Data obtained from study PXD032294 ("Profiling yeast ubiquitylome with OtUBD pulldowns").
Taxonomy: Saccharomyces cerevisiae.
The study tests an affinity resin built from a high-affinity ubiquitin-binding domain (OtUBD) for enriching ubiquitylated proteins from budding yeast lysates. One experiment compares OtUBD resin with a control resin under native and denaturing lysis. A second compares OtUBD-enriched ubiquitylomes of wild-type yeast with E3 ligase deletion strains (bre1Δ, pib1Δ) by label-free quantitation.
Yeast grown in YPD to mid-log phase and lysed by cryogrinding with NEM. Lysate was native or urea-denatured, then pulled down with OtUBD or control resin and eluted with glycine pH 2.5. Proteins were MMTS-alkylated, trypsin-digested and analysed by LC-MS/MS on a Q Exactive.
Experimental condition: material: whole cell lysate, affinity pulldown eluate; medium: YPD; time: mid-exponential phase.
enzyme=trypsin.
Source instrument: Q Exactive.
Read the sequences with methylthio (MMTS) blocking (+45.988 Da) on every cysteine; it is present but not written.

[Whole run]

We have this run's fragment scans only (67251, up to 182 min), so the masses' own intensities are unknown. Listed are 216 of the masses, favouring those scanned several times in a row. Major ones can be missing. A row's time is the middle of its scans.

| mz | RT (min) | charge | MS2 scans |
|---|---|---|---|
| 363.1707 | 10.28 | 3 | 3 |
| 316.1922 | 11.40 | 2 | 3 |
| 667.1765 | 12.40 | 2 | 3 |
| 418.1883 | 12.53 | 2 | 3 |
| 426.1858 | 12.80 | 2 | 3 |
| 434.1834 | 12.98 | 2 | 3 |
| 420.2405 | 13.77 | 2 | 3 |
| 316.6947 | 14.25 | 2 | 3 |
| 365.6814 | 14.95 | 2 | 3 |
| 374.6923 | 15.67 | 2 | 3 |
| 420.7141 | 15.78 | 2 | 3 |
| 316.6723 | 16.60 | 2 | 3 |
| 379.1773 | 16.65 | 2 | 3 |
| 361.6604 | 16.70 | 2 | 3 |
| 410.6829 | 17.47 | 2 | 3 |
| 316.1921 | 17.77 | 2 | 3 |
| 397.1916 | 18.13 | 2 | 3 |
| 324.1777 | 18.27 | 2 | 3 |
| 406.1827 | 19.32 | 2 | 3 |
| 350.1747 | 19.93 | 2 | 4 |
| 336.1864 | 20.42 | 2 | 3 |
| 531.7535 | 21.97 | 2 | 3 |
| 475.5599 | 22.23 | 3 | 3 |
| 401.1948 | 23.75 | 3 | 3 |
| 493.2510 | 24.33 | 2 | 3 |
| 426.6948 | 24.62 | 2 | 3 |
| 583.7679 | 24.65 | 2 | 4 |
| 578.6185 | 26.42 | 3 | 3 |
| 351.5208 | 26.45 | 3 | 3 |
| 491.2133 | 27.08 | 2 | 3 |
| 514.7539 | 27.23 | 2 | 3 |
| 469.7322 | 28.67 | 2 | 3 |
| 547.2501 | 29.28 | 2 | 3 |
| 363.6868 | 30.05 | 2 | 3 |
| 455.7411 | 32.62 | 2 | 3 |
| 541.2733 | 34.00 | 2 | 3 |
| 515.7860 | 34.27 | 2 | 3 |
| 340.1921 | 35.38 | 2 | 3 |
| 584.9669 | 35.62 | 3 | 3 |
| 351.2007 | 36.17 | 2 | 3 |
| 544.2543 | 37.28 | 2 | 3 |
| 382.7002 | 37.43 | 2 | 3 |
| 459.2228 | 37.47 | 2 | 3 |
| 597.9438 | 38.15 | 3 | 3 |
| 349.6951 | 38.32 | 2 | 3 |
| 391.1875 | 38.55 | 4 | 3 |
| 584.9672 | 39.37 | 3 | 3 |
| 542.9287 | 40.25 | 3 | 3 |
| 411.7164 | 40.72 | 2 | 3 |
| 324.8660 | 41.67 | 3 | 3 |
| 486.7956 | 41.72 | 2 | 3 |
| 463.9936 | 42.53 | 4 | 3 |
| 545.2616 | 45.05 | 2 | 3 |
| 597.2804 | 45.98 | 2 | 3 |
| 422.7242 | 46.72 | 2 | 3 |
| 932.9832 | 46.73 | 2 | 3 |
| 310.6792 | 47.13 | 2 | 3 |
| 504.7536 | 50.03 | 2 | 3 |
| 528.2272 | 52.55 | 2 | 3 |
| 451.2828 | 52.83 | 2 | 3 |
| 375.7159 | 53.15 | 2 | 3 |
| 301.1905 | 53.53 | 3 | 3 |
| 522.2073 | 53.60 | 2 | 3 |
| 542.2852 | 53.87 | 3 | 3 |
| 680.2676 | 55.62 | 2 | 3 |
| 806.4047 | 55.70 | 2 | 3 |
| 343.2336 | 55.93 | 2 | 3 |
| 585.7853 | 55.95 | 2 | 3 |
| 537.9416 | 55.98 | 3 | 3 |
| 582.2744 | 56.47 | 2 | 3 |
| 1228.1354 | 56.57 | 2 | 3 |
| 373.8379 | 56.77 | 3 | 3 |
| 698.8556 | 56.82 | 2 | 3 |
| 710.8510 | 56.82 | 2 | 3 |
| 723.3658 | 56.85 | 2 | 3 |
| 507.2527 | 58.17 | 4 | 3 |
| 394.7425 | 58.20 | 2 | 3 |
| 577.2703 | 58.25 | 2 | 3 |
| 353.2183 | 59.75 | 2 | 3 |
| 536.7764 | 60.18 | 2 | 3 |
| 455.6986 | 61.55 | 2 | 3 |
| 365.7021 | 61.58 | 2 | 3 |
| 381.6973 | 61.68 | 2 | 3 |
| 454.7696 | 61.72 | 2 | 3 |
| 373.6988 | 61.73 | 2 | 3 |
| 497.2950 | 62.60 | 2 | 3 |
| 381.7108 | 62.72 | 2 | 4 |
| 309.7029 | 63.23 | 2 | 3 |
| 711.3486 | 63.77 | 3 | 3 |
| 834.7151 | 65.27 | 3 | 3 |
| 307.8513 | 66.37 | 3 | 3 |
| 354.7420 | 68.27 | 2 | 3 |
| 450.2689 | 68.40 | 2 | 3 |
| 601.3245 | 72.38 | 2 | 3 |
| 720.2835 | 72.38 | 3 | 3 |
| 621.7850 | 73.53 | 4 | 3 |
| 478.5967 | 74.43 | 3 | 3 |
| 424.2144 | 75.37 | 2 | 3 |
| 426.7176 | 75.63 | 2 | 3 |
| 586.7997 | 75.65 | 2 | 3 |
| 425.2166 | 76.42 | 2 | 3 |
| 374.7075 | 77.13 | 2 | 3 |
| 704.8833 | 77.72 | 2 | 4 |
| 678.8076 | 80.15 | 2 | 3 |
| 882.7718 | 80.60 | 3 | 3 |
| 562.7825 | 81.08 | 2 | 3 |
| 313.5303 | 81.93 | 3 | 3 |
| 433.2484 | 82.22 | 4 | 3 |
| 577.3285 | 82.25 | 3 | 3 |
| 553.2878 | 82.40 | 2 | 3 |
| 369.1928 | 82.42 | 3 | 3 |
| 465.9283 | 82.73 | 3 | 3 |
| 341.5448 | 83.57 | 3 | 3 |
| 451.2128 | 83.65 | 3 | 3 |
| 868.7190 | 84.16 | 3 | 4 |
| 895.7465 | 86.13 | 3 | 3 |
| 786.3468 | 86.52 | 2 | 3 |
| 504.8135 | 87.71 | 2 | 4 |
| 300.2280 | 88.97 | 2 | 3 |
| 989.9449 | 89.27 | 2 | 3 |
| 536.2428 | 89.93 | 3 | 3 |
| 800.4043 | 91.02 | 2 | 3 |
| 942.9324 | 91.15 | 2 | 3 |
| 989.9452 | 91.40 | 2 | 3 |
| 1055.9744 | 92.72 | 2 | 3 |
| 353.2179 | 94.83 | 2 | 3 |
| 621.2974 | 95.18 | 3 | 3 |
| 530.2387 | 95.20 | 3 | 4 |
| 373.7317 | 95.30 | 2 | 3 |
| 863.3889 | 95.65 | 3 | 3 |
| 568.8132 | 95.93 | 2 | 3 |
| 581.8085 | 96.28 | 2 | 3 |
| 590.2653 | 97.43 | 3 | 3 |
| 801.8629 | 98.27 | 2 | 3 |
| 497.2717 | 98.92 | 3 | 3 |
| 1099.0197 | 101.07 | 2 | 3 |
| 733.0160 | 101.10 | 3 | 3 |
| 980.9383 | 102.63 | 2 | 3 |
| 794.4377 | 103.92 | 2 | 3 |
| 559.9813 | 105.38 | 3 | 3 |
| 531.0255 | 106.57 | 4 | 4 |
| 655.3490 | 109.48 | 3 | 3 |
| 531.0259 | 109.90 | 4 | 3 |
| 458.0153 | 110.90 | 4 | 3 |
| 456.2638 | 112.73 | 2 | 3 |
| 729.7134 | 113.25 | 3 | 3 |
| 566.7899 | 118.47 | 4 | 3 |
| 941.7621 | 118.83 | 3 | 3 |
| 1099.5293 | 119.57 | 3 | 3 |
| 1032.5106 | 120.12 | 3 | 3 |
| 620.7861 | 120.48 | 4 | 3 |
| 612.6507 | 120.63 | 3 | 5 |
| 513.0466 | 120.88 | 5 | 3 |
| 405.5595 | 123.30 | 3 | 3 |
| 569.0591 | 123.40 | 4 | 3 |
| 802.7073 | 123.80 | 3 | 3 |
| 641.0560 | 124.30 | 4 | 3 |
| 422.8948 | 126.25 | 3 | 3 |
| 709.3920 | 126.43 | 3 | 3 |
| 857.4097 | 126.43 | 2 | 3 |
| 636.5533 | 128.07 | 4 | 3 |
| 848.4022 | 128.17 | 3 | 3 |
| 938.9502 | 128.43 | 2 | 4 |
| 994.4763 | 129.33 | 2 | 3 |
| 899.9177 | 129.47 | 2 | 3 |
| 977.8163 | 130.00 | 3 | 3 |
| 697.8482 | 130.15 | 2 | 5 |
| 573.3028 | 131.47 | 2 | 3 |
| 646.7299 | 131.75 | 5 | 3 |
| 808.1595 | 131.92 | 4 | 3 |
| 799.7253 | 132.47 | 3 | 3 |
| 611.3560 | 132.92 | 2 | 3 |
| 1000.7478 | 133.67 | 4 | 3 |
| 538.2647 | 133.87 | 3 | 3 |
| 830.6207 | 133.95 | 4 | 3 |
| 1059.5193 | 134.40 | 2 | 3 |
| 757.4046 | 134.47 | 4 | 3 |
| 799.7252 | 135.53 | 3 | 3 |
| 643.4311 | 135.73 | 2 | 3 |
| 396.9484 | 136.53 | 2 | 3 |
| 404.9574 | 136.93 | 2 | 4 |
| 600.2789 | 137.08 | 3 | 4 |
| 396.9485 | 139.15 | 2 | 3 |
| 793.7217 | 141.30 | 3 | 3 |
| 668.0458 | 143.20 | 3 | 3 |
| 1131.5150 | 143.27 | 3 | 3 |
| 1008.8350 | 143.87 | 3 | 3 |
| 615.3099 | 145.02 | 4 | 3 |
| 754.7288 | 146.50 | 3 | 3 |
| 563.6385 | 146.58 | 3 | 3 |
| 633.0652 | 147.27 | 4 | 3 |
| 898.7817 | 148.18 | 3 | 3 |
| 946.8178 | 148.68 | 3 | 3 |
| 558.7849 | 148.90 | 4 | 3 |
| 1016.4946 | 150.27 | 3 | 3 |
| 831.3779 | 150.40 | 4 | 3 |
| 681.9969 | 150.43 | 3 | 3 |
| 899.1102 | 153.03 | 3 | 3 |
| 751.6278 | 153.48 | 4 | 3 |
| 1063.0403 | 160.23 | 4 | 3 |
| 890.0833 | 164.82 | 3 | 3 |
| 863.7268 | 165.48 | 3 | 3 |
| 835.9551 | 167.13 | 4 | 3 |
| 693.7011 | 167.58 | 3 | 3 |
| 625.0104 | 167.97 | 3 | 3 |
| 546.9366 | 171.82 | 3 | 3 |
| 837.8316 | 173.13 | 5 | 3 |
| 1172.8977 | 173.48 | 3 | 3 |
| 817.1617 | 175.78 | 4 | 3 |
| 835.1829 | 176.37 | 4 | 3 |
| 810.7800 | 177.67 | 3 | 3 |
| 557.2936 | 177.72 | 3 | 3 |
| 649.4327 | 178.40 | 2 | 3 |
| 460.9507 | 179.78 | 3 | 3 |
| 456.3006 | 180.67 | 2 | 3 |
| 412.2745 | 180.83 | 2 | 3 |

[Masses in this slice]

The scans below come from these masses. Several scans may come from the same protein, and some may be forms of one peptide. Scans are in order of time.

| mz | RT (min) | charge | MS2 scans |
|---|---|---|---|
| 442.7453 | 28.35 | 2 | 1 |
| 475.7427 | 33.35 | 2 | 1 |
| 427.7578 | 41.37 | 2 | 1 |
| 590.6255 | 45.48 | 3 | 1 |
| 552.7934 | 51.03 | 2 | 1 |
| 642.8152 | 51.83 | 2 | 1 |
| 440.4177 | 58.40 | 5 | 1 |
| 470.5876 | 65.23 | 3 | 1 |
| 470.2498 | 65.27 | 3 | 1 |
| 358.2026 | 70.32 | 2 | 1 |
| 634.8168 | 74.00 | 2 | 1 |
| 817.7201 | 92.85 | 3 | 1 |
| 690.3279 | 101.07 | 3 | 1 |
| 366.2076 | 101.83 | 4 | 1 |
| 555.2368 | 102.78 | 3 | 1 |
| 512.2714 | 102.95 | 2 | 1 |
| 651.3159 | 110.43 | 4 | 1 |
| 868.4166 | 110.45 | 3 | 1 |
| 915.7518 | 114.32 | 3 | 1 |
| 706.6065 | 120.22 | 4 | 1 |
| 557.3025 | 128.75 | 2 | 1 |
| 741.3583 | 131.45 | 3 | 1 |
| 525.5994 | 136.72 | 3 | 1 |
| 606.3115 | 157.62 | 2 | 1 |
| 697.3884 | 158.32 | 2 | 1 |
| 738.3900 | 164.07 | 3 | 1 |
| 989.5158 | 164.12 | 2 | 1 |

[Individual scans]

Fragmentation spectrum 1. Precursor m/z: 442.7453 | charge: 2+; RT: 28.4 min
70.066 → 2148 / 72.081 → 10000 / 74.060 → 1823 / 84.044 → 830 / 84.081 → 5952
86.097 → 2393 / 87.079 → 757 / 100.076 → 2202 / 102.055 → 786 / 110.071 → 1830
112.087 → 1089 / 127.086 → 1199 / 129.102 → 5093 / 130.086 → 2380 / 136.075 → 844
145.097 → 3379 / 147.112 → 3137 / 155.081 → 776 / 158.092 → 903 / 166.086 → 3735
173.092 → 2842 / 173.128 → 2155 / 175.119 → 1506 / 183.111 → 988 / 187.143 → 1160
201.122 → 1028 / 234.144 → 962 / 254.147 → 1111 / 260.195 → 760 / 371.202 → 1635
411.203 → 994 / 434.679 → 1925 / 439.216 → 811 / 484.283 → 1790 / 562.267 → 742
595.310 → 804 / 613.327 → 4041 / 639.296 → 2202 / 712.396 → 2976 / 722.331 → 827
Putative peptide: ATVELHSK
Match confidence: 99%
Source protein: Transcription elongation factor SPT5 (SPT5, P27692)
Fragment ions: 147.112 (y1 +K), 234.144 (y2 +S), 371.202 (y3 +H), 484.283 (y4 +L), 613.327 (y5 +E), 712.396 (y6 +V), 173.092 (b2 +AT), 129.102 (y1-18), 130.086 (y1-17), 155.081 (b2-18), 254.147 (b3-18), 145.097 (a2), 173.128 (int(TV-28)), 183.111 (int(TV-18)), 201.122 (int(TV)), 72.081 (Imm-V), 74.060 (Imm-T), 84.044 (Imm-E-18), 84.081 (Imm-K-17), 86.097 (Imm-L/I), 102.055 (Imm-E), 110.071 (Imm-H)

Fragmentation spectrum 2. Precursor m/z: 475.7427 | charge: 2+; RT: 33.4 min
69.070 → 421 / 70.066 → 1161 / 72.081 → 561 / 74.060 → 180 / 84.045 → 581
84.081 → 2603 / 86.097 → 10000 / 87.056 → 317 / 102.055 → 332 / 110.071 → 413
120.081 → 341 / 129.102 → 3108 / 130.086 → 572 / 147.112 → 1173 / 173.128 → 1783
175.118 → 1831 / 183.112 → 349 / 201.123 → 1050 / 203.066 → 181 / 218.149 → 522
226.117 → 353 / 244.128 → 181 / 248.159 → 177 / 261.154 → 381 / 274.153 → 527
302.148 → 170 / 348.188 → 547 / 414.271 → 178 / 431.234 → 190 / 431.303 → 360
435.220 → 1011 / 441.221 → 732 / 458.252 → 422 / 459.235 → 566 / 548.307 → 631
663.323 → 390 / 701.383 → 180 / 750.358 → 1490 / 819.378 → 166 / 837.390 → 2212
Putative peptide: ISSDLSSNK
Match confidence: 99%
Source protein: Bud site selection protein 3 (BUD3, P25558)
Fragment ions: 147.112 (y1 +K), 261.154 (y2 +N), 348.188 (y3 +S), 435.220 (y4 +S), 548.307 (y5 +L), 663.323 (y6 +D), 750.358 (y7 +S), 837.390 (y8 +S), 201.123 (b2 +IS), 129.102 (y1-18), 130.086 (y1-17), 244.128 (y2-17), 819.378 (y8-18), 183.112 (b2-18), 173.128 (a2), 203.066 (int(SD)), 84.081 (Imm-K-17), 86.097 (Imm-L/I), 87.056 (Imm-N)

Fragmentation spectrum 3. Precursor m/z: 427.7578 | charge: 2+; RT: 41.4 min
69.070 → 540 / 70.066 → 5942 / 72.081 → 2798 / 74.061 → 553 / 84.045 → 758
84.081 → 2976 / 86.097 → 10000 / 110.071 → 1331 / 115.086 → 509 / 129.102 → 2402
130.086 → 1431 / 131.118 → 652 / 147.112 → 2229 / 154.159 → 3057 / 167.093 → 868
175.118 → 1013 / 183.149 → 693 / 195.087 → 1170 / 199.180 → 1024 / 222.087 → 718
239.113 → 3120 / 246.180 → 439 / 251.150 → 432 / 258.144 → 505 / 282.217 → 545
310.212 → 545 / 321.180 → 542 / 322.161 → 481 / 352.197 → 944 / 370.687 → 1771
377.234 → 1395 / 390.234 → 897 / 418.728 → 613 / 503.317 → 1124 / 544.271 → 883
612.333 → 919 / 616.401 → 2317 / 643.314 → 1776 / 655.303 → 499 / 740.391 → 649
Putative peptide: THILSGVK
Match confidence: 99%
Source protein: Phospholipid-transporting ATPase DNF2 (DNF2, Q12675)
Fragment ions: 147.112 (y1 +K), 246.180 (y2 +V), 390.234 (y4 +SG), 503.317 (y5 +L), 616.401 (y6 +I), 377.234 (y7^2 +H), 239.113 (b2 +TH), 352.197 (b3 +I), 129.102 (y1-18), 130.086 (y1-17), 74.061 (a1), 251.150 (int(HI)), 258.144 (int(LSG)), 72.081 (Imm-V), 84.081 (Imm-K-17), 86.097 (Imm-L/I), 110.071 (Imm-H)

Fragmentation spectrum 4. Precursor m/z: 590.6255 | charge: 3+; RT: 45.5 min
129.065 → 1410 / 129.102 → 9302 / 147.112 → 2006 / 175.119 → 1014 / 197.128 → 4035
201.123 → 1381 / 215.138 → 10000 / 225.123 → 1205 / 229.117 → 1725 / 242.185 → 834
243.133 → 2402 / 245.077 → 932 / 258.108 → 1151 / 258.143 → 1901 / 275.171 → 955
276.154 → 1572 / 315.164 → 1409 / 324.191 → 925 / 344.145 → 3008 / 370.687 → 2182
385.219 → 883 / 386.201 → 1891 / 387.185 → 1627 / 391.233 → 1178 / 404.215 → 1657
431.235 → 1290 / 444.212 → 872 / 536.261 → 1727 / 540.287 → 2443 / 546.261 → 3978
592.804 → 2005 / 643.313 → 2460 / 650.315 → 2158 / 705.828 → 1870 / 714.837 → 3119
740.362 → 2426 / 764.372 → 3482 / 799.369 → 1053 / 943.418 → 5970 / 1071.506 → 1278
Putative peptide: EIVEDLKGSSGDHQQK
Match confidence: 99%
Source protein: Phospholipid-transporting ATPase DNF2 (DNF2, Q12675)
Fragment ions: 147.112 (y1 +K), 275.171 (y2 +Q), 540.287 (y4 +HQ), 799.369 (y7 +SGD), 943.418 (y9 +GS), 1071.506 (y10 +K), 536.261 (y10^2), 592.804 (y11^2 +L), 650.315 (y12^2 +D), 714.837 (y13^2 +E), 764.372 (y14^2 +V), 243.133 (b2 +EI), 129.102 (y1-18), 258.143 (y2-17), 385.219 (y3-18), 386.201 (y3-17), 705.828 (y13-18^2), 225.123 (b2-18), 324.191 (b3-18), 215.138 (a2), 201.123 (int(VE-28)), 229.117 (int(VE)), 242.185 (int(LK)), 245.077 (int(ED)), 344.145 (int(VED))

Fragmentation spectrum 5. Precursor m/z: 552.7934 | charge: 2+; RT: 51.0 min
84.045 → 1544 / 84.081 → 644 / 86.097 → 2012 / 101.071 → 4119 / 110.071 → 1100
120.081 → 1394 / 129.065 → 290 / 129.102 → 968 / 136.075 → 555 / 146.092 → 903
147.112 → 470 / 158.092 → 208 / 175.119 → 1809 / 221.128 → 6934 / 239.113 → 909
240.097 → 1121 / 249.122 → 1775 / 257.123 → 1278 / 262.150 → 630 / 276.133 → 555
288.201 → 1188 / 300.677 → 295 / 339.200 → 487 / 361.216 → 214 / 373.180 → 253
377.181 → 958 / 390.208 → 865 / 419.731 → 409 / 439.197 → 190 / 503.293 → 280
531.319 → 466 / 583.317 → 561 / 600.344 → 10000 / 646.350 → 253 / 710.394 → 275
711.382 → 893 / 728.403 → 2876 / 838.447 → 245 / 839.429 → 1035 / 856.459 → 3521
Putative peptide: TFQQPIQSR
Match confidence: 99%
Source protein: Transcription elongation factor SPT5 (SPT5, P27692)
Fragment ions: 175.119 (y1 +R), 262.150 (y2 +S), 390.208 (y3 +Q), 503.293 (y4 +I), 600.344 (y5 +P), 300.677 (y5^2), 728.403 (y6 +Q), 856.459 (y7 +Q), 249.122 (b2 +TF), 377.181 (b3 +Q), 158.092 (y1-17), 373.180 (y3-17), 583.317 (y5-17), 710.394 (y6-18), 711.382 (y6-17), 838.447 (y7-18), 839.429 (y7-17), 419.731 (y7-18^2), 221.128 (a2), 257.123 (int(QQ)), 276.133 (int(FQ)), 339.200 (int(QPI)), 84.045 (Imm-Q-17), 86.097 (Imm-L/I), 101.071 (Imm-Q), 120.081 (Imm-F)

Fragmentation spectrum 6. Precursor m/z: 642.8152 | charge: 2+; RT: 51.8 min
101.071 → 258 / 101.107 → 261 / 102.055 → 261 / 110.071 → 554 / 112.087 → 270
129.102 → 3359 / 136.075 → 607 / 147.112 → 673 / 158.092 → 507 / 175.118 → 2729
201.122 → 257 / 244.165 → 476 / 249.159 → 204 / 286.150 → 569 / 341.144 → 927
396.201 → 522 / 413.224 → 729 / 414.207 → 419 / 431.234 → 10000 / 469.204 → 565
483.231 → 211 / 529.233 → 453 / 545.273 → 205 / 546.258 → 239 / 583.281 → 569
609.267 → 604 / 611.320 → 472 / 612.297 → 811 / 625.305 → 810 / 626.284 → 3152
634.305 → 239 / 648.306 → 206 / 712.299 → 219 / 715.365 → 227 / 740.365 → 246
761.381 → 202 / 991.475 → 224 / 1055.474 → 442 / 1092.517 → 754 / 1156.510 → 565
Putative peptide: KTETLM[+15.9949]ENFR
Match confidence: 90%
Source protein: RuvB-like protein 1 (RVB1, Q03940)
Fragment ions: 175.118 (y1 +R), 712.299 (y5), 1055.474 (y8 +ETL), 1156.510 (y9 +T), 158.092 (y1-17), 648.306 (y5-64), 1092.517 (b9-18), 101.107 (a1), 634.305 (precursor-17^2), 102.055 (Imm-E), 112.087 (Imm-R-17)

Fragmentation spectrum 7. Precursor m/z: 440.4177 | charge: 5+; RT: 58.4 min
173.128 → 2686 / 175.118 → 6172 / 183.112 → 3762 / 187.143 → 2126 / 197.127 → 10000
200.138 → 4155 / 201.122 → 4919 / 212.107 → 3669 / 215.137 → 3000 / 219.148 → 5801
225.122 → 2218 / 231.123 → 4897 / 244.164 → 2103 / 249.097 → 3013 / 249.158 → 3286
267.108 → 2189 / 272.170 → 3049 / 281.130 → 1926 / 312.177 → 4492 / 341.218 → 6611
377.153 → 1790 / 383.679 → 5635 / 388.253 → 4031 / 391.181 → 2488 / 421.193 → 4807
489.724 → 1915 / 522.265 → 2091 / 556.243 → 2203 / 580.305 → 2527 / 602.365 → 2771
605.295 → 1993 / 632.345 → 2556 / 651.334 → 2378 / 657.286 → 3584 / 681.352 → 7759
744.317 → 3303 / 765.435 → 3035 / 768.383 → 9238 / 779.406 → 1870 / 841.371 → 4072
Putative peptide: NLEHQLEEVKHPSTDEHR
Match confidence: 90%
Source protein: Bud site selection protein 3 (BUD3, P25558)
Fragment ions: 175.118 (y1 +R), 312.177 (y2 +H), 556.243 (y4 +DE), 657.286 (y5 +T), 744.317 (y6 +S), 841.371 (y7 +P), 421.193 (y7^2), 281.130 (y7^3), 489.724 (y8^2 +H), 212.107 (y3-18^2), 200.138 (a2)

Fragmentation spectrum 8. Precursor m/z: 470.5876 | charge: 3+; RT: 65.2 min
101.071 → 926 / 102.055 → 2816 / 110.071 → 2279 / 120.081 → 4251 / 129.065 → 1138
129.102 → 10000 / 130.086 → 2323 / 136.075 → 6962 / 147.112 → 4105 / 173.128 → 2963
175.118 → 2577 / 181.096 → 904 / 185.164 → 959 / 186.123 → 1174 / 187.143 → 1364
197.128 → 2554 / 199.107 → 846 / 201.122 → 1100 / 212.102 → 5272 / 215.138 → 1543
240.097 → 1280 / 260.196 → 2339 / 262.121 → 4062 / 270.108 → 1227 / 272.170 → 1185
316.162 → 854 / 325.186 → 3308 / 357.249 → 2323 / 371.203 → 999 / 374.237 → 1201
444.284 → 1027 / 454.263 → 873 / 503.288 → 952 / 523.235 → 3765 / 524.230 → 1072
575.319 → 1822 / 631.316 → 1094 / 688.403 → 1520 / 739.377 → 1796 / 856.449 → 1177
Putative peptide: RHNDPTLMSPLK isolated at M+1
Match confidence: 90%
Source protein: Signal recognition particle receptor subunit alpha homolog (SRP101, P32916)
Fragment ions: 147.112 (y1 +K), 260.196 (y2 +L), 357.249 (y3 +P), 444.284 (y4 +S), 575.319 (y5 +M), 688.403 (y6 +L), 523.235 (b4), 262.121 (b4^2), 129.102 (y1-18), 130.086 (y1-17), 110.071 (Imm-H)

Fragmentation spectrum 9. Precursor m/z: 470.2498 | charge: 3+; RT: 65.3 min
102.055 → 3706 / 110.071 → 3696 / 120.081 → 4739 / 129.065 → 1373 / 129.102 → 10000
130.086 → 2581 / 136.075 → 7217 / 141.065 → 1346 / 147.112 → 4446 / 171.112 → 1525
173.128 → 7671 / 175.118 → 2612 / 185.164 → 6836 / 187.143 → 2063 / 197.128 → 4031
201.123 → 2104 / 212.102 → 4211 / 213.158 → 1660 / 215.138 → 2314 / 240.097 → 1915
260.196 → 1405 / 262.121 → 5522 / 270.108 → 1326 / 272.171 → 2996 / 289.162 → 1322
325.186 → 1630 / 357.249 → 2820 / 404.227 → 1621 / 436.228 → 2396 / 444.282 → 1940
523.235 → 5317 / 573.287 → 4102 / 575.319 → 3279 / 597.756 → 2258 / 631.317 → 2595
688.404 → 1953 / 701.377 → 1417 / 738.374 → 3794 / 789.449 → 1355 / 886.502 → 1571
Putative peptide: RHNDPTLMSPLK
Match confidence: 99%
Source protein: Signal recognition particle receptor subunit alpha homolog (SRP101, P32916)
Fragment ions: 147.112 (y1 +K), 260.196 (y2 +L), 357.249 (y3 +P), 444.282 (y4 +S), 575.319 (y5 +M), 688.404 (y6 +L), 789.449 (y7 +T), 886.502 (y8 +P), 523.235 (b4), 262.121 (b4^2), 129.102 (y1-18), 130.086 (y1-17), 110.071 (Imm-H)

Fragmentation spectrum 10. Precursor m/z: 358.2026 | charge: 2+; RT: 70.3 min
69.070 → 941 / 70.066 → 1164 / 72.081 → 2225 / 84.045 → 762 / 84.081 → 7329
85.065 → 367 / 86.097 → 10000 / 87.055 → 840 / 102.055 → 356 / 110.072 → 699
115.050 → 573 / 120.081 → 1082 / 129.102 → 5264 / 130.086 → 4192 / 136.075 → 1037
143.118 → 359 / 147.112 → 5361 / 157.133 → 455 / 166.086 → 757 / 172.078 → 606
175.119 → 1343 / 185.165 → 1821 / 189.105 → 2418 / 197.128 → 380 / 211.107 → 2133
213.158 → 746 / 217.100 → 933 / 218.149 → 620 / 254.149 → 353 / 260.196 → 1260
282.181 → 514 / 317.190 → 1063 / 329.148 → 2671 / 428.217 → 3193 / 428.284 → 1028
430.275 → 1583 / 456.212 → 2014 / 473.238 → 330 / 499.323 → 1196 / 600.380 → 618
Putative peptide: unknown

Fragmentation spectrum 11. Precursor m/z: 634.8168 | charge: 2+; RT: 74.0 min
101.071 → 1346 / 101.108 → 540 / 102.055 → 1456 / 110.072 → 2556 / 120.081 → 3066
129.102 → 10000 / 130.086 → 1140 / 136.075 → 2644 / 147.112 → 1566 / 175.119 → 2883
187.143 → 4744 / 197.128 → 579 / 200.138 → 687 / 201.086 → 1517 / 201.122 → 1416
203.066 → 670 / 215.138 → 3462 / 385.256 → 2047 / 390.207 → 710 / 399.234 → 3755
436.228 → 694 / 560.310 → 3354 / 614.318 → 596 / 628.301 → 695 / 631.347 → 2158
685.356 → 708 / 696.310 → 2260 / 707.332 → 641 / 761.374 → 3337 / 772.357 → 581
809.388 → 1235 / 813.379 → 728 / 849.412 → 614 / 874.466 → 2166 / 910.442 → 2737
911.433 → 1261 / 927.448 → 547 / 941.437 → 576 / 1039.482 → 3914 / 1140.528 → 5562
Against scan 6, the neutral mass is about 16.00 Da lighter. The peaks in common include scan 6's y1. Shifted by that mass: scan 6's y5 to 696.310, y8 to 1039.482, y9 to 1140.528.
Putative peptide: KTETLMENFR
Match confidence: 99%
Source protein: RuvB-like protein 1 (RVB1, Q03940)
Fragment ions: 175.119 (y1 +R), 436.228 (y3 +NF), 696.310 (y5 +ME), 809.388 (y6 +L), 910.442 (y7 +T), 1039.482 (y8 +E), 1140.528 (y9 +T), 101.108 (a1), 102.055 (Imm-E), 120.081 (Imm-F)

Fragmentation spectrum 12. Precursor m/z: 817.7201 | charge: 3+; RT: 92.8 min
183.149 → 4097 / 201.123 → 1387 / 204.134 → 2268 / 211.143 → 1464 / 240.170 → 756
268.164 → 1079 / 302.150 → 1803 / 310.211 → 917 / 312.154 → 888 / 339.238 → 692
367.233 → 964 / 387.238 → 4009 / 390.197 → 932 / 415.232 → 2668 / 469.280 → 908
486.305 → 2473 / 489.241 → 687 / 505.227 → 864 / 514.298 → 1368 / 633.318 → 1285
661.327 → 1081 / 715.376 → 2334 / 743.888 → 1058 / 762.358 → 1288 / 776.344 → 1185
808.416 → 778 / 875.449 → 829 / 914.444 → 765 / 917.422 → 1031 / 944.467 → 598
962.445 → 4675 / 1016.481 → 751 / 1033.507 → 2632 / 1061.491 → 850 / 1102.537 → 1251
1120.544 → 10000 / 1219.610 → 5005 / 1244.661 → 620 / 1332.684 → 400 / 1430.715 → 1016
Putative peptide: EVTVDGDKVATM[+15.9949]QVWDTAGQER
Match confidence: 60%
Alternative assignments: another sequence or form (40%)
Source protein: Ypt/Rab-type GTPase YPT7 (YPT7, P32939), if the peptide is right
Fragment ions: 489.241 (y4), 661.327 (y6 +TA), 776.344 (y7 +D), 962.445 (y8 +W), 1061.491 (y9 +V), 917.422 (y16-17^2), 312.154 (b3-18), 201.123 (a2)

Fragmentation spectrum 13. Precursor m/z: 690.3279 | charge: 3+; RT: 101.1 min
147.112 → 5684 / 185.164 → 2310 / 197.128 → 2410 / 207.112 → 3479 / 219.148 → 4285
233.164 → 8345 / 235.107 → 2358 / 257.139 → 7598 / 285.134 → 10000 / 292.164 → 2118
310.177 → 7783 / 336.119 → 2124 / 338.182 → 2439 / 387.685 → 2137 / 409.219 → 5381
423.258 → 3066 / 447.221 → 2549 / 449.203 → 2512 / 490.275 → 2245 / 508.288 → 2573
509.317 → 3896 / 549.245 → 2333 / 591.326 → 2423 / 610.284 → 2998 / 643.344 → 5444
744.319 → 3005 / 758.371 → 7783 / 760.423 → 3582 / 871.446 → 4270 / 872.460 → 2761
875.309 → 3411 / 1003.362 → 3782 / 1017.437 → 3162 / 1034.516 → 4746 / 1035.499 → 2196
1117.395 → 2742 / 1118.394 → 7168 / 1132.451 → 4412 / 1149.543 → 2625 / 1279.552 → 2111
Putative peptide: HFTYKNEDYIDGYLYK
Match confidence: 99%
Source protein: Transcription elongation factor SPT5 (SPT5, P27692)
Fragment ions: 147.112 (y1 +K), 310.177 (y2 +Y), 423.258 (y3 +L), 643.344 (y5 +GY), 758.371 (y6 +D), 871.446 (y7 +I), 1034.516 (y8 +Y), 1149.543 (y9 +D), 285.134 (b2 +HF), 549.245 (b4 +TY), 292.164 (y2-18), 387.685 (b6-17^2), 1017.437 (b8-18), 257.139 (a2), 336.119 (int(DGY)), 449.203 (int(YIDG))

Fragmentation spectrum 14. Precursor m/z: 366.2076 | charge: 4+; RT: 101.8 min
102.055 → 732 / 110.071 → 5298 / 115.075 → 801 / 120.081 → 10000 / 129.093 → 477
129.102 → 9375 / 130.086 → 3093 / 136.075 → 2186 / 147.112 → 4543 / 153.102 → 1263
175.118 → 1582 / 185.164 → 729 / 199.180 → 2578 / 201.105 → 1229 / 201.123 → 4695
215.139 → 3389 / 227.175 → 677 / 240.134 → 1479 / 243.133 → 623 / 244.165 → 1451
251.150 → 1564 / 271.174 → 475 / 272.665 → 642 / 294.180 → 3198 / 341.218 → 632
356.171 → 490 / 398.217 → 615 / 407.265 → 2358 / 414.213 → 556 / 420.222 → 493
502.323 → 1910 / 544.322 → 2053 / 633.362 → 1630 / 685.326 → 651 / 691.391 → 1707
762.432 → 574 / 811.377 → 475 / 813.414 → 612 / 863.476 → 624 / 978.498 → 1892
Putative peptide: ILEKDTAFHLFK
Match confidence: 99%
Source protein: Bud site selection protein 3 (BUD3, P25558)
Fragment ions: 147.112 (y1 +K), 294.180 (y2 +F), 407.265 (y3 +L), 544.322 (y4 +H), 272.665 (y4^2), 691.391 (y5 +F), 762.432 (y6 +A), 863.476 (y7 +T), 978.498 (y8 +D), 227.175 (b2 +IL), 129.102 (y1-18), 130.086 (y1-17), 199.180 (a2), 215.139 (int(LE-28)), 243.133 (int(LE)), 251.150 (int(HL)), 356.171 (int(AFH)), 398.217 (int(FHL)), 102.055 (Imm-E), 110.071 (Imm-H), 120.081 (Imm-F)

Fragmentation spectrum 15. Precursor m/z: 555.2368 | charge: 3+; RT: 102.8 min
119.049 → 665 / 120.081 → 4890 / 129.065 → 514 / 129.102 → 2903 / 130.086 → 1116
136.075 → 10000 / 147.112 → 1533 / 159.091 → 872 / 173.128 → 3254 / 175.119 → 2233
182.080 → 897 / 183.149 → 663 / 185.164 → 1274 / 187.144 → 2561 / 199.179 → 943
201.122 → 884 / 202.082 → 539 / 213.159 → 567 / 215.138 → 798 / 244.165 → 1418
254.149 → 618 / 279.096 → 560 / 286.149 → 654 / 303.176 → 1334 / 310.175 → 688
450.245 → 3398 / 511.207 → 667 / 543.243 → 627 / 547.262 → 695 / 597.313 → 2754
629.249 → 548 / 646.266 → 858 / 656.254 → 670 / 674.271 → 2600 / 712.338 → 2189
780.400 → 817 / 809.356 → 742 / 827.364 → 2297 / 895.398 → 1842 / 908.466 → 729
Putative peptide: MGHGAGYYDDFFQR
Match confidence: 99%
Source protein: 5-formyltetrahydrofolate cyclo-ligase (FAU1, P40099)
Fragment ions: 175.119 (y1 +R), 303.176 (y2 +Q), 450.245 (y3 +F), 597.313 (y4 +F), 712.338 (y5 +D), 827.364 (y6 +D), 511.207 (b6), 674.271 (b7 +Y), 286.149 (y2-17), 809.356 (y6-18), 656.254 (b7-18), 129.065 (int(GA)), 279.096 (int(YD)), 120.081 (Imm-F), 136.075 (Imm-Y)

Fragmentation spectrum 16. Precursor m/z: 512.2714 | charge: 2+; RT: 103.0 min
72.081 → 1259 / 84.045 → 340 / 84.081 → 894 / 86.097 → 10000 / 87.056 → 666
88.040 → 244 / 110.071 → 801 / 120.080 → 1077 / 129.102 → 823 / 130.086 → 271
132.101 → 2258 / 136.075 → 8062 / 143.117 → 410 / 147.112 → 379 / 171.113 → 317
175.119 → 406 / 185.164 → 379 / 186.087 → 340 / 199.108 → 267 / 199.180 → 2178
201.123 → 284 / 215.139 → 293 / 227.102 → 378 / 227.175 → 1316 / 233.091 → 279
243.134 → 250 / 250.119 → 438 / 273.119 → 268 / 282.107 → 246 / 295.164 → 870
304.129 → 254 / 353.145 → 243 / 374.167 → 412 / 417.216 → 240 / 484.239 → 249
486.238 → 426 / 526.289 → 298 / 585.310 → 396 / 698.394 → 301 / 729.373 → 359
Putative peptide: ILETSANYL
Match confidence: 90%
Source protein: RuvB-like protein 1 (RVB1, Q03940)
Fragment ions: 132.101 (y1 +L), 295.164 (y2 +Y), 227.175 (b2 +IL), 729.373 (b7), 526.289 (b5-18), 199.180 (a2), 186.087 (int(AN)), 215.139 (int(LE-28)), 243.134 (int(LE)), 273.119 (int(SAN)), 374.167 (int(TSAN)), 84.045 (Imm-E-18), 86.097 (Imm-L/I), 87.056 (Imm-N), 136.075 (Imm-Y)

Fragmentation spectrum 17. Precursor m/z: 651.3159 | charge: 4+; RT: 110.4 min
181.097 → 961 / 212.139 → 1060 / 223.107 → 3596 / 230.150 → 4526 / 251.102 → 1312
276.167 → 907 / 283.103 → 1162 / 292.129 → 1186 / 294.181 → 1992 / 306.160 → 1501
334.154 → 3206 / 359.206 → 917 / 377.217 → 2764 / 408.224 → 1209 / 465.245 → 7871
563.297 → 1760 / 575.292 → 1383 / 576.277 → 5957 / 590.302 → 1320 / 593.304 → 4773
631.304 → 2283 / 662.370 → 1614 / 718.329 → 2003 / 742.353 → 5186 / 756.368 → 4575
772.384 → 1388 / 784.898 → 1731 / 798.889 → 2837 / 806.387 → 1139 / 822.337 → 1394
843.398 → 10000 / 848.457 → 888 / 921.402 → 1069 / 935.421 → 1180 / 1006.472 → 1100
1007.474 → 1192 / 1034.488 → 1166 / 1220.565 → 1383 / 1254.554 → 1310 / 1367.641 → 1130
Putative peptide: TKFWVESEGPHANLYSYQGNFK
Match confidence: 99%
Source protein: Phospholipid-transporting ATPase DNF2 (DNF2, Q12675)
Fragment ions: 294.181 (y2 +FK), 408.224 (y3 +N), 465.245 (y4 +G), 593.304 (y5 +Q), 756.368 (y6 +Y), 843.398 (y7 +S), 230.150 (b2 +TK), 377.217 (b3 +F), 563.297 (b4 +W), 662.370 (b5 +V), 1007.474 (b8 +ESE), 742.353 (b13^2), 798.889 (b14^2 +L), 576.277 (y5-17), 212.139 (b2-18), 359.206 (b3-18), 223.107 (int(YS-28)), 251.102 (int(YS)), 292.129 (int(YQ)), 306.160 (int(FW-28)), 334.154 (int(FW))

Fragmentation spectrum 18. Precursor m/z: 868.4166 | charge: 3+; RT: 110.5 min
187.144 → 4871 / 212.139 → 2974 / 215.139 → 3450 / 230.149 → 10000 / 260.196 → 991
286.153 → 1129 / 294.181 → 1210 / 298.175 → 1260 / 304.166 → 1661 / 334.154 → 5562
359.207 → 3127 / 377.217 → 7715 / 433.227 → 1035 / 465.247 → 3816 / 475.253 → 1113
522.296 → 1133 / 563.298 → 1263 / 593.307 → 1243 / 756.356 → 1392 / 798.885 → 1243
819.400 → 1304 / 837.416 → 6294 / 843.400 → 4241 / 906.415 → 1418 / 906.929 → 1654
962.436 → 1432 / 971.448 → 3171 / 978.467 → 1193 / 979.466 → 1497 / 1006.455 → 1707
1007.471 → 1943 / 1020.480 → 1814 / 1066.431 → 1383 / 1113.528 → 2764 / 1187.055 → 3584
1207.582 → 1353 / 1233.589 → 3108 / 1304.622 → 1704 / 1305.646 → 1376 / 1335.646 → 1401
Putative peptide: TKFWVESEGPHANLYSYQGNFK isolated at M+1
Match confidence: 99%
Source protein: Phospholipid-transporting ATPase DNF2 (DNF2, Q12675)
Fragment ions: 294.181 (y2 +FK), 465.247 (y4 +GN), 593.307 (y5 +Q), 756.356 (y6 +Y), 843.400 (y7 +S), 1006.455 (y8 +Y), 1233.589 (y10 +NL), 1304.622 (y11 +A), 906.415 (y16^2), 1020.480 (y18^2 +VE), 1113.528 (y19^2 +W), 1187.055 (y20^2 +F), 230.149 (b2 +TK), 377.217 (b3 +F), 563.298 (b4 +W), 1007.471 (b8), 798.885 (b14^2), 962.436 (y17-17^2), 212.139 (b2-18), 359.207 (b3-18), 286.153 (int(WV)), 334.154 (int(FW))

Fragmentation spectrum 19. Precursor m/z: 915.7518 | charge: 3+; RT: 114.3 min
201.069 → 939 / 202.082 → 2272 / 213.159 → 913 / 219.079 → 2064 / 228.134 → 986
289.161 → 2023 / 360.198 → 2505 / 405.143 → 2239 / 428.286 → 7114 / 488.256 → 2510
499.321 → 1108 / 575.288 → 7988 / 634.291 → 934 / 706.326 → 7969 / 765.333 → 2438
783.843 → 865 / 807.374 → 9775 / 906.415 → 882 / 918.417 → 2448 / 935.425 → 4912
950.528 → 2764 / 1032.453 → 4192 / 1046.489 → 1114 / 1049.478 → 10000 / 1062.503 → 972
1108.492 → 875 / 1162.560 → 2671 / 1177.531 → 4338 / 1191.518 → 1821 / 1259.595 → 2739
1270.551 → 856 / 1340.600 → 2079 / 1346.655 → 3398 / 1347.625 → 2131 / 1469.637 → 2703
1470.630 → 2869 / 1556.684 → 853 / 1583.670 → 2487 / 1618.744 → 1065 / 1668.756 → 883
Putative peptide: MSADFGRPSLDYENLNQTMSQANR
Match confidence: 99%
Source protein: Phospholipid-transporting ATPase DNF2 (DNF2, Q12675)
Fragment ions: 289.161 (y2 +NR), 360.198 (y3 +A), 488.256 (y4 +Q), 575.288 (y5 +S), 706.326 (y6 +M), 807.374 (y7 +T), 935.425 (y8 +Q), 1049.478 (y9 +N), 1162.560 (y10 +L), 219.079 (b2 +MS), 405.143 (b4 +AD), 765.333 (b7 +FGR), 1062.503 (b10 +PSL), 1177.531 (b11 +D), 1340.600 (b12 +Y), 1469.637 (b13 +E), 1583.670 (b14 +N), 918.417 (y8-17), 1032.453 (y9-17), 201.069 (b2-18), 228.134 (int(NL)), 1470.630 (b13+i)

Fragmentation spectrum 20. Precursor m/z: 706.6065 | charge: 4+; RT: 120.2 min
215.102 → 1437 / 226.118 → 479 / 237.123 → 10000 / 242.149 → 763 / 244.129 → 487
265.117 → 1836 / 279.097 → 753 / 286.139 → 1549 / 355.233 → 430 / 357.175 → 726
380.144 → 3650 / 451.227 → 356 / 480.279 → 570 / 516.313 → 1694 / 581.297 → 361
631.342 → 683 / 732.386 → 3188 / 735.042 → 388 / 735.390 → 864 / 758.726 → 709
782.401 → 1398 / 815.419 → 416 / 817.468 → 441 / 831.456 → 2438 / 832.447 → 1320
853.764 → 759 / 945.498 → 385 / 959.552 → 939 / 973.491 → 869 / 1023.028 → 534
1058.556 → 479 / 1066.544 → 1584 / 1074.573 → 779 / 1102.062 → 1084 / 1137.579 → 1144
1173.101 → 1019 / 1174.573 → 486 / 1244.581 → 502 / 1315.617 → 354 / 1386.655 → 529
Putative peptide: TYDVAAASVTNREEELDKVTDVIER
Match confidence: 99%
Source protein: Phospholipid-transporting ATPase DNF2 (DNF2, Q12675)
Fragment ions: 516.313 (y4), 631.342 (y5 +D), 732.386 (y6 +T), 831.456 (y7 +V), 959.552 (y8 +K), 480.279 (y8^2), 1074.573 (y9 +D), 973.491 (y16^2), 1023.028 (y17^2 +V), 1066.544 (y18^2 +S), 1102.062 (y19^2 +A), 735.042 (y19^3), 1137.579 (y20^2 +A), 758.726 (y20^3), 1173.101 (y21^2 +A), 782.401 (y21^3), 815.419 (y22^3 +V), 853.764 (y23^3 +D), 265.117 (b2 +TY), 380.144 (b3 +D), 237.123 (a2), 215.102 (int(DV)), 242.149 (int(VAA)), 244.129 (int(DK)), 279.097 (int(YD)), 286.139 (int(DVA)), 357.175 (int(DVAA))

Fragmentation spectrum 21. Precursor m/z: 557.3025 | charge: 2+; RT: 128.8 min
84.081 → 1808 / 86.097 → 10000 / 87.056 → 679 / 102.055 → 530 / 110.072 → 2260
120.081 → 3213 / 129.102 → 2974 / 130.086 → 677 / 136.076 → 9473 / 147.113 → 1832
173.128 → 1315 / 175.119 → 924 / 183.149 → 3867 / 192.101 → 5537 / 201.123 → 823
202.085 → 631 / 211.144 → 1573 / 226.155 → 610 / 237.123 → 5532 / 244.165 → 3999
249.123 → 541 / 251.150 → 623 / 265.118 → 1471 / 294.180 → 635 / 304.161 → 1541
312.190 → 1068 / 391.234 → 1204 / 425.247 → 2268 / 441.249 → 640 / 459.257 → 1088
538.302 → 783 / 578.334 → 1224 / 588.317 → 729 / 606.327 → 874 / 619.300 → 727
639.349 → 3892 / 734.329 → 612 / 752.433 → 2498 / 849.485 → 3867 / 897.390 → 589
Putative peptide: YTPLTFFPK
Match confidence: 99%
Source protein: Phospholipid-transporting ATPase DNF2 (DNF2, Q12675)
Fragment ions: 147.113 (y1 +K), 244.165 (y2 +P), 391.234 (y3 +F), 538.302 (y4 +F), 639.349 (y5 +T), 752.433 (y6 +L), 849.485 (y7 +P), 425.247 (y7^2), 265.118 (b2 +YT), 129.102 (y1-18), 130.086 (y1-17), 226.155 (y2-18), 237.123 (a2), 183.149 (int(PL-28)), 211.144 (int(PL)), 249.123 (int(TF)), 294.180 (int(TPL-18)), 312.190 (int(TPL)), 459.257 (int(PLTF)), 606.327 (int(PLTFF)), 84.081 (Imm-K-17), 86.097 (Imm-L/I), 120.081 (Imm-F), 136.076 (Imm-Y)

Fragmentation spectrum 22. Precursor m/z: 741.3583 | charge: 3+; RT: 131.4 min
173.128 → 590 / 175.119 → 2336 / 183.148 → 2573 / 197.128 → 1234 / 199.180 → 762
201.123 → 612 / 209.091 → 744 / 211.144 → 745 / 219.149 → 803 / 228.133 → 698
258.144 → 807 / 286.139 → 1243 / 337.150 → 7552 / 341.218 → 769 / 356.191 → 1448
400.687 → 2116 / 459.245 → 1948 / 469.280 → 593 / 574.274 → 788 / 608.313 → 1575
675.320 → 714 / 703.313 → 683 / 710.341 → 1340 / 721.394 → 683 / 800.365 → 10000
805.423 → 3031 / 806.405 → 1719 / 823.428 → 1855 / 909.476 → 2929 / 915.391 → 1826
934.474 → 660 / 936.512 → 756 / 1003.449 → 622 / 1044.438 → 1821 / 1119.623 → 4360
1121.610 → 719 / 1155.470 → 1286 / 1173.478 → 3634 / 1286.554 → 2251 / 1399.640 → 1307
Putative peptide: EPQLQNLLIEEDPEDFHR
Match confidence: 90%
Source protein: Small ribosomal subunit protein mS46 (RSM28, Q03430)
Fragment ions: 175.119 (y1 +R), 459.245 (y3 +FH), 574.274 (y4 +D), 703.313 (y5 +E), 800.365 (y6 +P), 400.687 (y6^2), 915.391 (y7 +D), 1044.438 (y8 +E), 1173.478 (y9 +E), 1286.554 (y10 +I), 1399.640 (y11 +L), 710.341 (b6), 823.428 (b7 +L), 936.512 (b8 +L), 1155.470 (y9-18), 209.091 (b2-18), 337.150 (b3-18), 805.423 (b7-18), 806.405 (b7-17), 228.133 (int(NL)), 341.218 (int(NLL)), 356.191 (int(LQN))

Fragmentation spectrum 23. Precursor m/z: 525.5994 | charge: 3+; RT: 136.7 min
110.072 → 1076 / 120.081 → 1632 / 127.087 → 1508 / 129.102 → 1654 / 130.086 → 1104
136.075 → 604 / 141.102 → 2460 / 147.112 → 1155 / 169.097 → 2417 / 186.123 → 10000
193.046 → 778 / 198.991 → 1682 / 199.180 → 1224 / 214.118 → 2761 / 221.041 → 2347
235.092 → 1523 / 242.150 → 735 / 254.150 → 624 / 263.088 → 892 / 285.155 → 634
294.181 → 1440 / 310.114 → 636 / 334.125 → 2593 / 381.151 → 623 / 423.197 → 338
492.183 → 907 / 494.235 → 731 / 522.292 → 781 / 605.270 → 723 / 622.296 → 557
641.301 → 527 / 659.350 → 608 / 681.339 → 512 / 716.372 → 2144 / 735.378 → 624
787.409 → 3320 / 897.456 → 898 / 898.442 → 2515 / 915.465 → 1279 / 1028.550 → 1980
Putative peptide: NVACIIQAGHDIFK
Match confidence: 99%
Source protein: Transcription elongation factor SPT5 (SPT5, P27692)
Fragment ions: 147.112 (y1 +K), 294.181 (y2 +F), 522.292 (y4 +DI), 659.350 (y5 +H), 716.372 (y6 +G), 787.409 (y7 +A), 915.465 (y8 +Q), 1028.550 (y9 +I), 681.339 (y12^2 +ACI), 214.118 (b2 +NV), 285.155 (b3 +A), 641.301 (b12^2), 129.102 (y1-18), 130.086 (y1-17), 897.456 (y8-18), 186.123 (a2), 193.046 (int(AC-28)), 221.041 (int(AC)), 235.092 (int(CI-28)), 242.150 (int(IQ)), 263.088 (int(CI)), 310.114 (int(GHD)), 334.125 (int(ACI)), 381.151 (int(AGHD)), 423.197 (int(GHDI)), 110.072 (Imm-H), 120.081 (Imm-F)

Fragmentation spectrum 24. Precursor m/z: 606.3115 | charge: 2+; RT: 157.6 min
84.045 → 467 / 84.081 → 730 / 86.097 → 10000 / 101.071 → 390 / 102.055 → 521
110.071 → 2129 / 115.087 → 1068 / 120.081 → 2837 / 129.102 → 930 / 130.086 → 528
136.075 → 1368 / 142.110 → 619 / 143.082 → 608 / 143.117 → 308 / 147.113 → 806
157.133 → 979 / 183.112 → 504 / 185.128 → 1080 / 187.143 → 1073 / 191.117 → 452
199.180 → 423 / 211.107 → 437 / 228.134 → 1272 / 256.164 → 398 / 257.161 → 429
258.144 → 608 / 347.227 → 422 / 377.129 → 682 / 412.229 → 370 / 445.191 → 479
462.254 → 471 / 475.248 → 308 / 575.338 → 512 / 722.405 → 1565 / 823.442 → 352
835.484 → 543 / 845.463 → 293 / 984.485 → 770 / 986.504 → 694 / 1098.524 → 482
Putative peptide: INCIFLDSLK
Match confidence: 99%
Source protein: Bud site selection protein 3 (BUD3, P25558)
Fragment ions: 147.113 (y1 +K), 347.227 (y3 +SL), 462.254 (y4 +D), 575.338 (y5 +L), 722.405 (y6 +F), 835.484 (y7 +I), 984.485 (y8 +C), 1098.524 (y9 +N), 228.134 (b2 +IN), 377.129 (b3 +C), 129.102 (y1-18), 130.086 (y1-17), 211.107 (b2-17), 84.081 (Imm-K-17), 86.097 (Imm-L/I), 120.081 (Imm-F)

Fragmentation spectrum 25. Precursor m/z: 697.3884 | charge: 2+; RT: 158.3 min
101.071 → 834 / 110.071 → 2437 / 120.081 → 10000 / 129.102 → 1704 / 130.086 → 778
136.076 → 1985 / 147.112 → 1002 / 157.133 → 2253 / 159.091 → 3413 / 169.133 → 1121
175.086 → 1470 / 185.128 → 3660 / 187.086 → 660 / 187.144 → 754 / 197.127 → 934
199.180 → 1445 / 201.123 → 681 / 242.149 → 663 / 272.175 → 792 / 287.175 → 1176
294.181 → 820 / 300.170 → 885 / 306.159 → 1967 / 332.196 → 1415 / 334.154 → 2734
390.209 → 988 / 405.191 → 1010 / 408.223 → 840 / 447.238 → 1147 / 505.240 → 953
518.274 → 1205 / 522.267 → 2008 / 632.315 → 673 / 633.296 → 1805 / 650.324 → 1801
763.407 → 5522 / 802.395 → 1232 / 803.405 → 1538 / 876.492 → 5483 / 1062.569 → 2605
Putative peptide: LAFWLLQNNFK
Match confidence: 99%
Source protein: Signal recognition particle receptor subunit alpha homolog (SRP101, P32916)
Fragment ions: 147.112 (y1 +K), 294.181 (y2 +F), 408.223 (y3 +N), 522.267 (y4 +N), 650.324 (y5 +Q), 763.407 (y6 +L), 876.492 (y7 +L), 1062.569 (y8 +W), 185.128 (b2 +LA), 332.196 (b3 +F), 518.274 (b4 +W), 129.102 (y1-18), 130.086 (y1-17), 505.240 (y4-17), 633.296 (y5-17), 157.133 (a2), 242.149 (int(LQ)), 272.175 (int(WL-28)), 300.170 (int(WL)), 306.159 (int(FW-28)), 334.154 (int(FW)), 405.191 (int(AFW)), 447.238 (int(FWL)), 101.071 (Imm-Q), 120.081 (Imm-F), 159.091 (Imm-W)

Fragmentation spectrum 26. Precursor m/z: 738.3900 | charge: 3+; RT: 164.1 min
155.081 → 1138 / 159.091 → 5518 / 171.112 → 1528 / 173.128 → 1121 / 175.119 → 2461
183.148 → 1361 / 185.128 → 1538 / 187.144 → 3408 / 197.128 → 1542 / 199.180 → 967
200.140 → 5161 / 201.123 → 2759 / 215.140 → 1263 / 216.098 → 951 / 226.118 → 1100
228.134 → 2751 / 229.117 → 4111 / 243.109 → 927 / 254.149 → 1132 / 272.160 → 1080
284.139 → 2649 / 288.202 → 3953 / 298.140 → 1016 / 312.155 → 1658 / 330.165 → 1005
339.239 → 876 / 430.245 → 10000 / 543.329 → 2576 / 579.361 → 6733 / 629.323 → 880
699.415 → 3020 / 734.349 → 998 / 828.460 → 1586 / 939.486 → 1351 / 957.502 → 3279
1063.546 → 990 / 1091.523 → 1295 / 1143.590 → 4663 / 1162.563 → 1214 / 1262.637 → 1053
Putative peptide: GLTLEEVNTLWEEGVLPWK
Match confidence: 90%
Source protein: Low-affinity glucose transporter HXT4 (HXT4, P32467)
Fragment ions: 430.245 (y3 +PWK), 543.329 (y4 +L), 699.415 (y6 +GV), 828.460 (y7 +E), 1143.590 (y9 +WE), 171.112 (b2 +GL), 272.160 (b3 +T), 254.149 (b3-18), 939.486 (b9-18), 159.091 (Imm-W)

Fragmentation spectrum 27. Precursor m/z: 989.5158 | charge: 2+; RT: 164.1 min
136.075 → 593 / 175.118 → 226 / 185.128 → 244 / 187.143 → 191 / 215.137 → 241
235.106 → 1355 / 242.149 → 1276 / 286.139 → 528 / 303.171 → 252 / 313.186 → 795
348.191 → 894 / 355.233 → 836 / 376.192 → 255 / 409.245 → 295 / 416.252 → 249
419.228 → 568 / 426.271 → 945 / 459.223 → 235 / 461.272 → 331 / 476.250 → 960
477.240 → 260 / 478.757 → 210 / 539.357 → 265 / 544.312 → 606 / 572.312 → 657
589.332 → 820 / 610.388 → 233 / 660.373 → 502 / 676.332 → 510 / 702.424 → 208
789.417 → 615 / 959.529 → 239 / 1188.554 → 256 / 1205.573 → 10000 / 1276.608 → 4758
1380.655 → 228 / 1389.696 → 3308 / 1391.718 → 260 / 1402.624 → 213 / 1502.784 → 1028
Putative peptide: YALQLLAPCGILAQTSNR
Match confidence: 99%
Source protein: RuvB-like protein 1 (RVB1, Q03940)
Fragment ions: 175.118 (y1 +R), 376.192 (y3 +SN), 477.240 (y4 +T), 676.332 (y6 +AQ), 789.417 (y7 +L), 959.529 (y9 +GI), 1205.573 (y11 +PC), 1276.608 (y12 +A), 1389.696 (y13 +L), 1502.784 (y14 +L), 235.106 (b2 +YA), 348.191 (b3 +L), 476.250 (b4 +Q), 589.332 (b5 +L), 702.424 (b6 +L), 1188.554 (y11-17), 459.223 (b4-17), 572.312 (b5-17), 185.128 (int(AL)), 242.149 (int(LQ)), 313.186 (int(ALQ)), 355.233 (int(LQL)), 426.271 (int(ALQL)), 136.075 (Imm-Y)

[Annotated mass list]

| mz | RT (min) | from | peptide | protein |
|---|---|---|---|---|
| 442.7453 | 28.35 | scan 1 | ATVELHSK | SPT5 |
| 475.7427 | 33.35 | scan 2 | ISSDLSSNK | BUD3 |
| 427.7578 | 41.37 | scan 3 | THILSGVK | DNF2 |
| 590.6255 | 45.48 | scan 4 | EIVEDLKGSSGDHQQK | DNF2 |
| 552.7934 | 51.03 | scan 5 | TFQQPIQSR | SPT5 |
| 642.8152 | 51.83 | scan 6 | KTETLM[+15.9949]ENFR | RVB1 |
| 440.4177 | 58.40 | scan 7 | NLEHQLEEVKHPSTDEHR | BUD3 |
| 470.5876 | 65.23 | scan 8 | RHNDPTLMSPLK isolated at M+1 | SRP101 |
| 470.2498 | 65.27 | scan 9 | RHNDPTLMSPLK | SRP101 |
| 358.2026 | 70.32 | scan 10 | unlabelled | - |
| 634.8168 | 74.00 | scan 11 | KTETLMENFR | RVB1 |
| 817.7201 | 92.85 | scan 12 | EVTVDGDKVATM[+15.9949]QVWDTAGQER (uncertain) | YPT7, if the peptide is right |
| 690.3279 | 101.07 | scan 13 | HFTYKNEDYIDGYLYK | SPT5 |
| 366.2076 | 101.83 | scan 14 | ILEKDTAFHLFK | BUD3 |
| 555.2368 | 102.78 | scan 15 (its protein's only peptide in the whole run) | MGHGAGYYDDFFQR | FAU1 (rests on one peptide) |
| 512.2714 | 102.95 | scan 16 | ILETSANYL | RVB1 |
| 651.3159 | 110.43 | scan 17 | TKFWVESEGPHANLYSYQGNFK | DNF2 |
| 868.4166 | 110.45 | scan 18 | TKFWVESEGPHANLYSYQGNFK isolated at M+1 | DNF2 |
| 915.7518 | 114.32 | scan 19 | MSADFGRPSLDYENLNQTMSQANR | DNF2 |
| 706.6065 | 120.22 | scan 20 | TYDVAAASVTNREEELDKVTDVIER | DNF2 |
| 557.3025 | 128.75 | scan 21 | YTPLTFFPK | DNF2 |
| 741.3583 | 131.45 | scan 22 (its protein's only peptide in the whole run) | EPQLQNLLIEEDPEDFHR | RSM28 (rests on one peptide) |
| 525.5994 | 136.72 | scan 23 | NVACIIQAGHDIFK | SPT5 |
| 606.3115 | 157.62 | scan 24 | INCIFLDSLK | BUD3 |
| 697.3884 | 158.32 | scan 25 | LAFWLLQNNFK | SRP101 |
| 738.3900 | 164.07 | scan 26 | GLTLEEVNTLWEEGVLPWK | HXT4 |
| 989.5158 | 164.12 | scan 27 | YALQLLAPCGILAQTSNR | RVB1 |

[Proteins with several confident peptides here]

- Scans 1, 5, 13 and 23: 4 peptides of Transcription elongation factor SPT5 (SPT5, P27692). These scans cover residues 471-486, 655-668, 786-794 and 827-834 of its 1063 residues.
- Scans 2, 7, 14 and 24: 4 peptides of Bud site selection protein 3 (BUD3, P25558). These scans cover residues 322-331, 608-619, 739-756 and 1495-1503 of its 1636 residues.
- Scans 3, 4, 17, 18, 19, 20 and 21: 6 peptides of Phospholipid-transporting ATPase DNF2 (DNF2, Q12675). These scans cover residues 239-247, 315-322, 395-418, 510-531, 795-810 and 972-996 of its 1612 residues.
- Scans 6, 11, 16 and 27: 3 peptides of RuvB-like protein 1 (RVB1, Q03940). These scans cover residues 117-126, 414-431 and 455-463 of its 463 residues.
- Scans 8, 9 and 25: 2 peptides of Signal recognition particle receptor subunit alpha homolog (SRP101, P32916). These scans cover residues 417-427 and 515-526 of its 621 residues.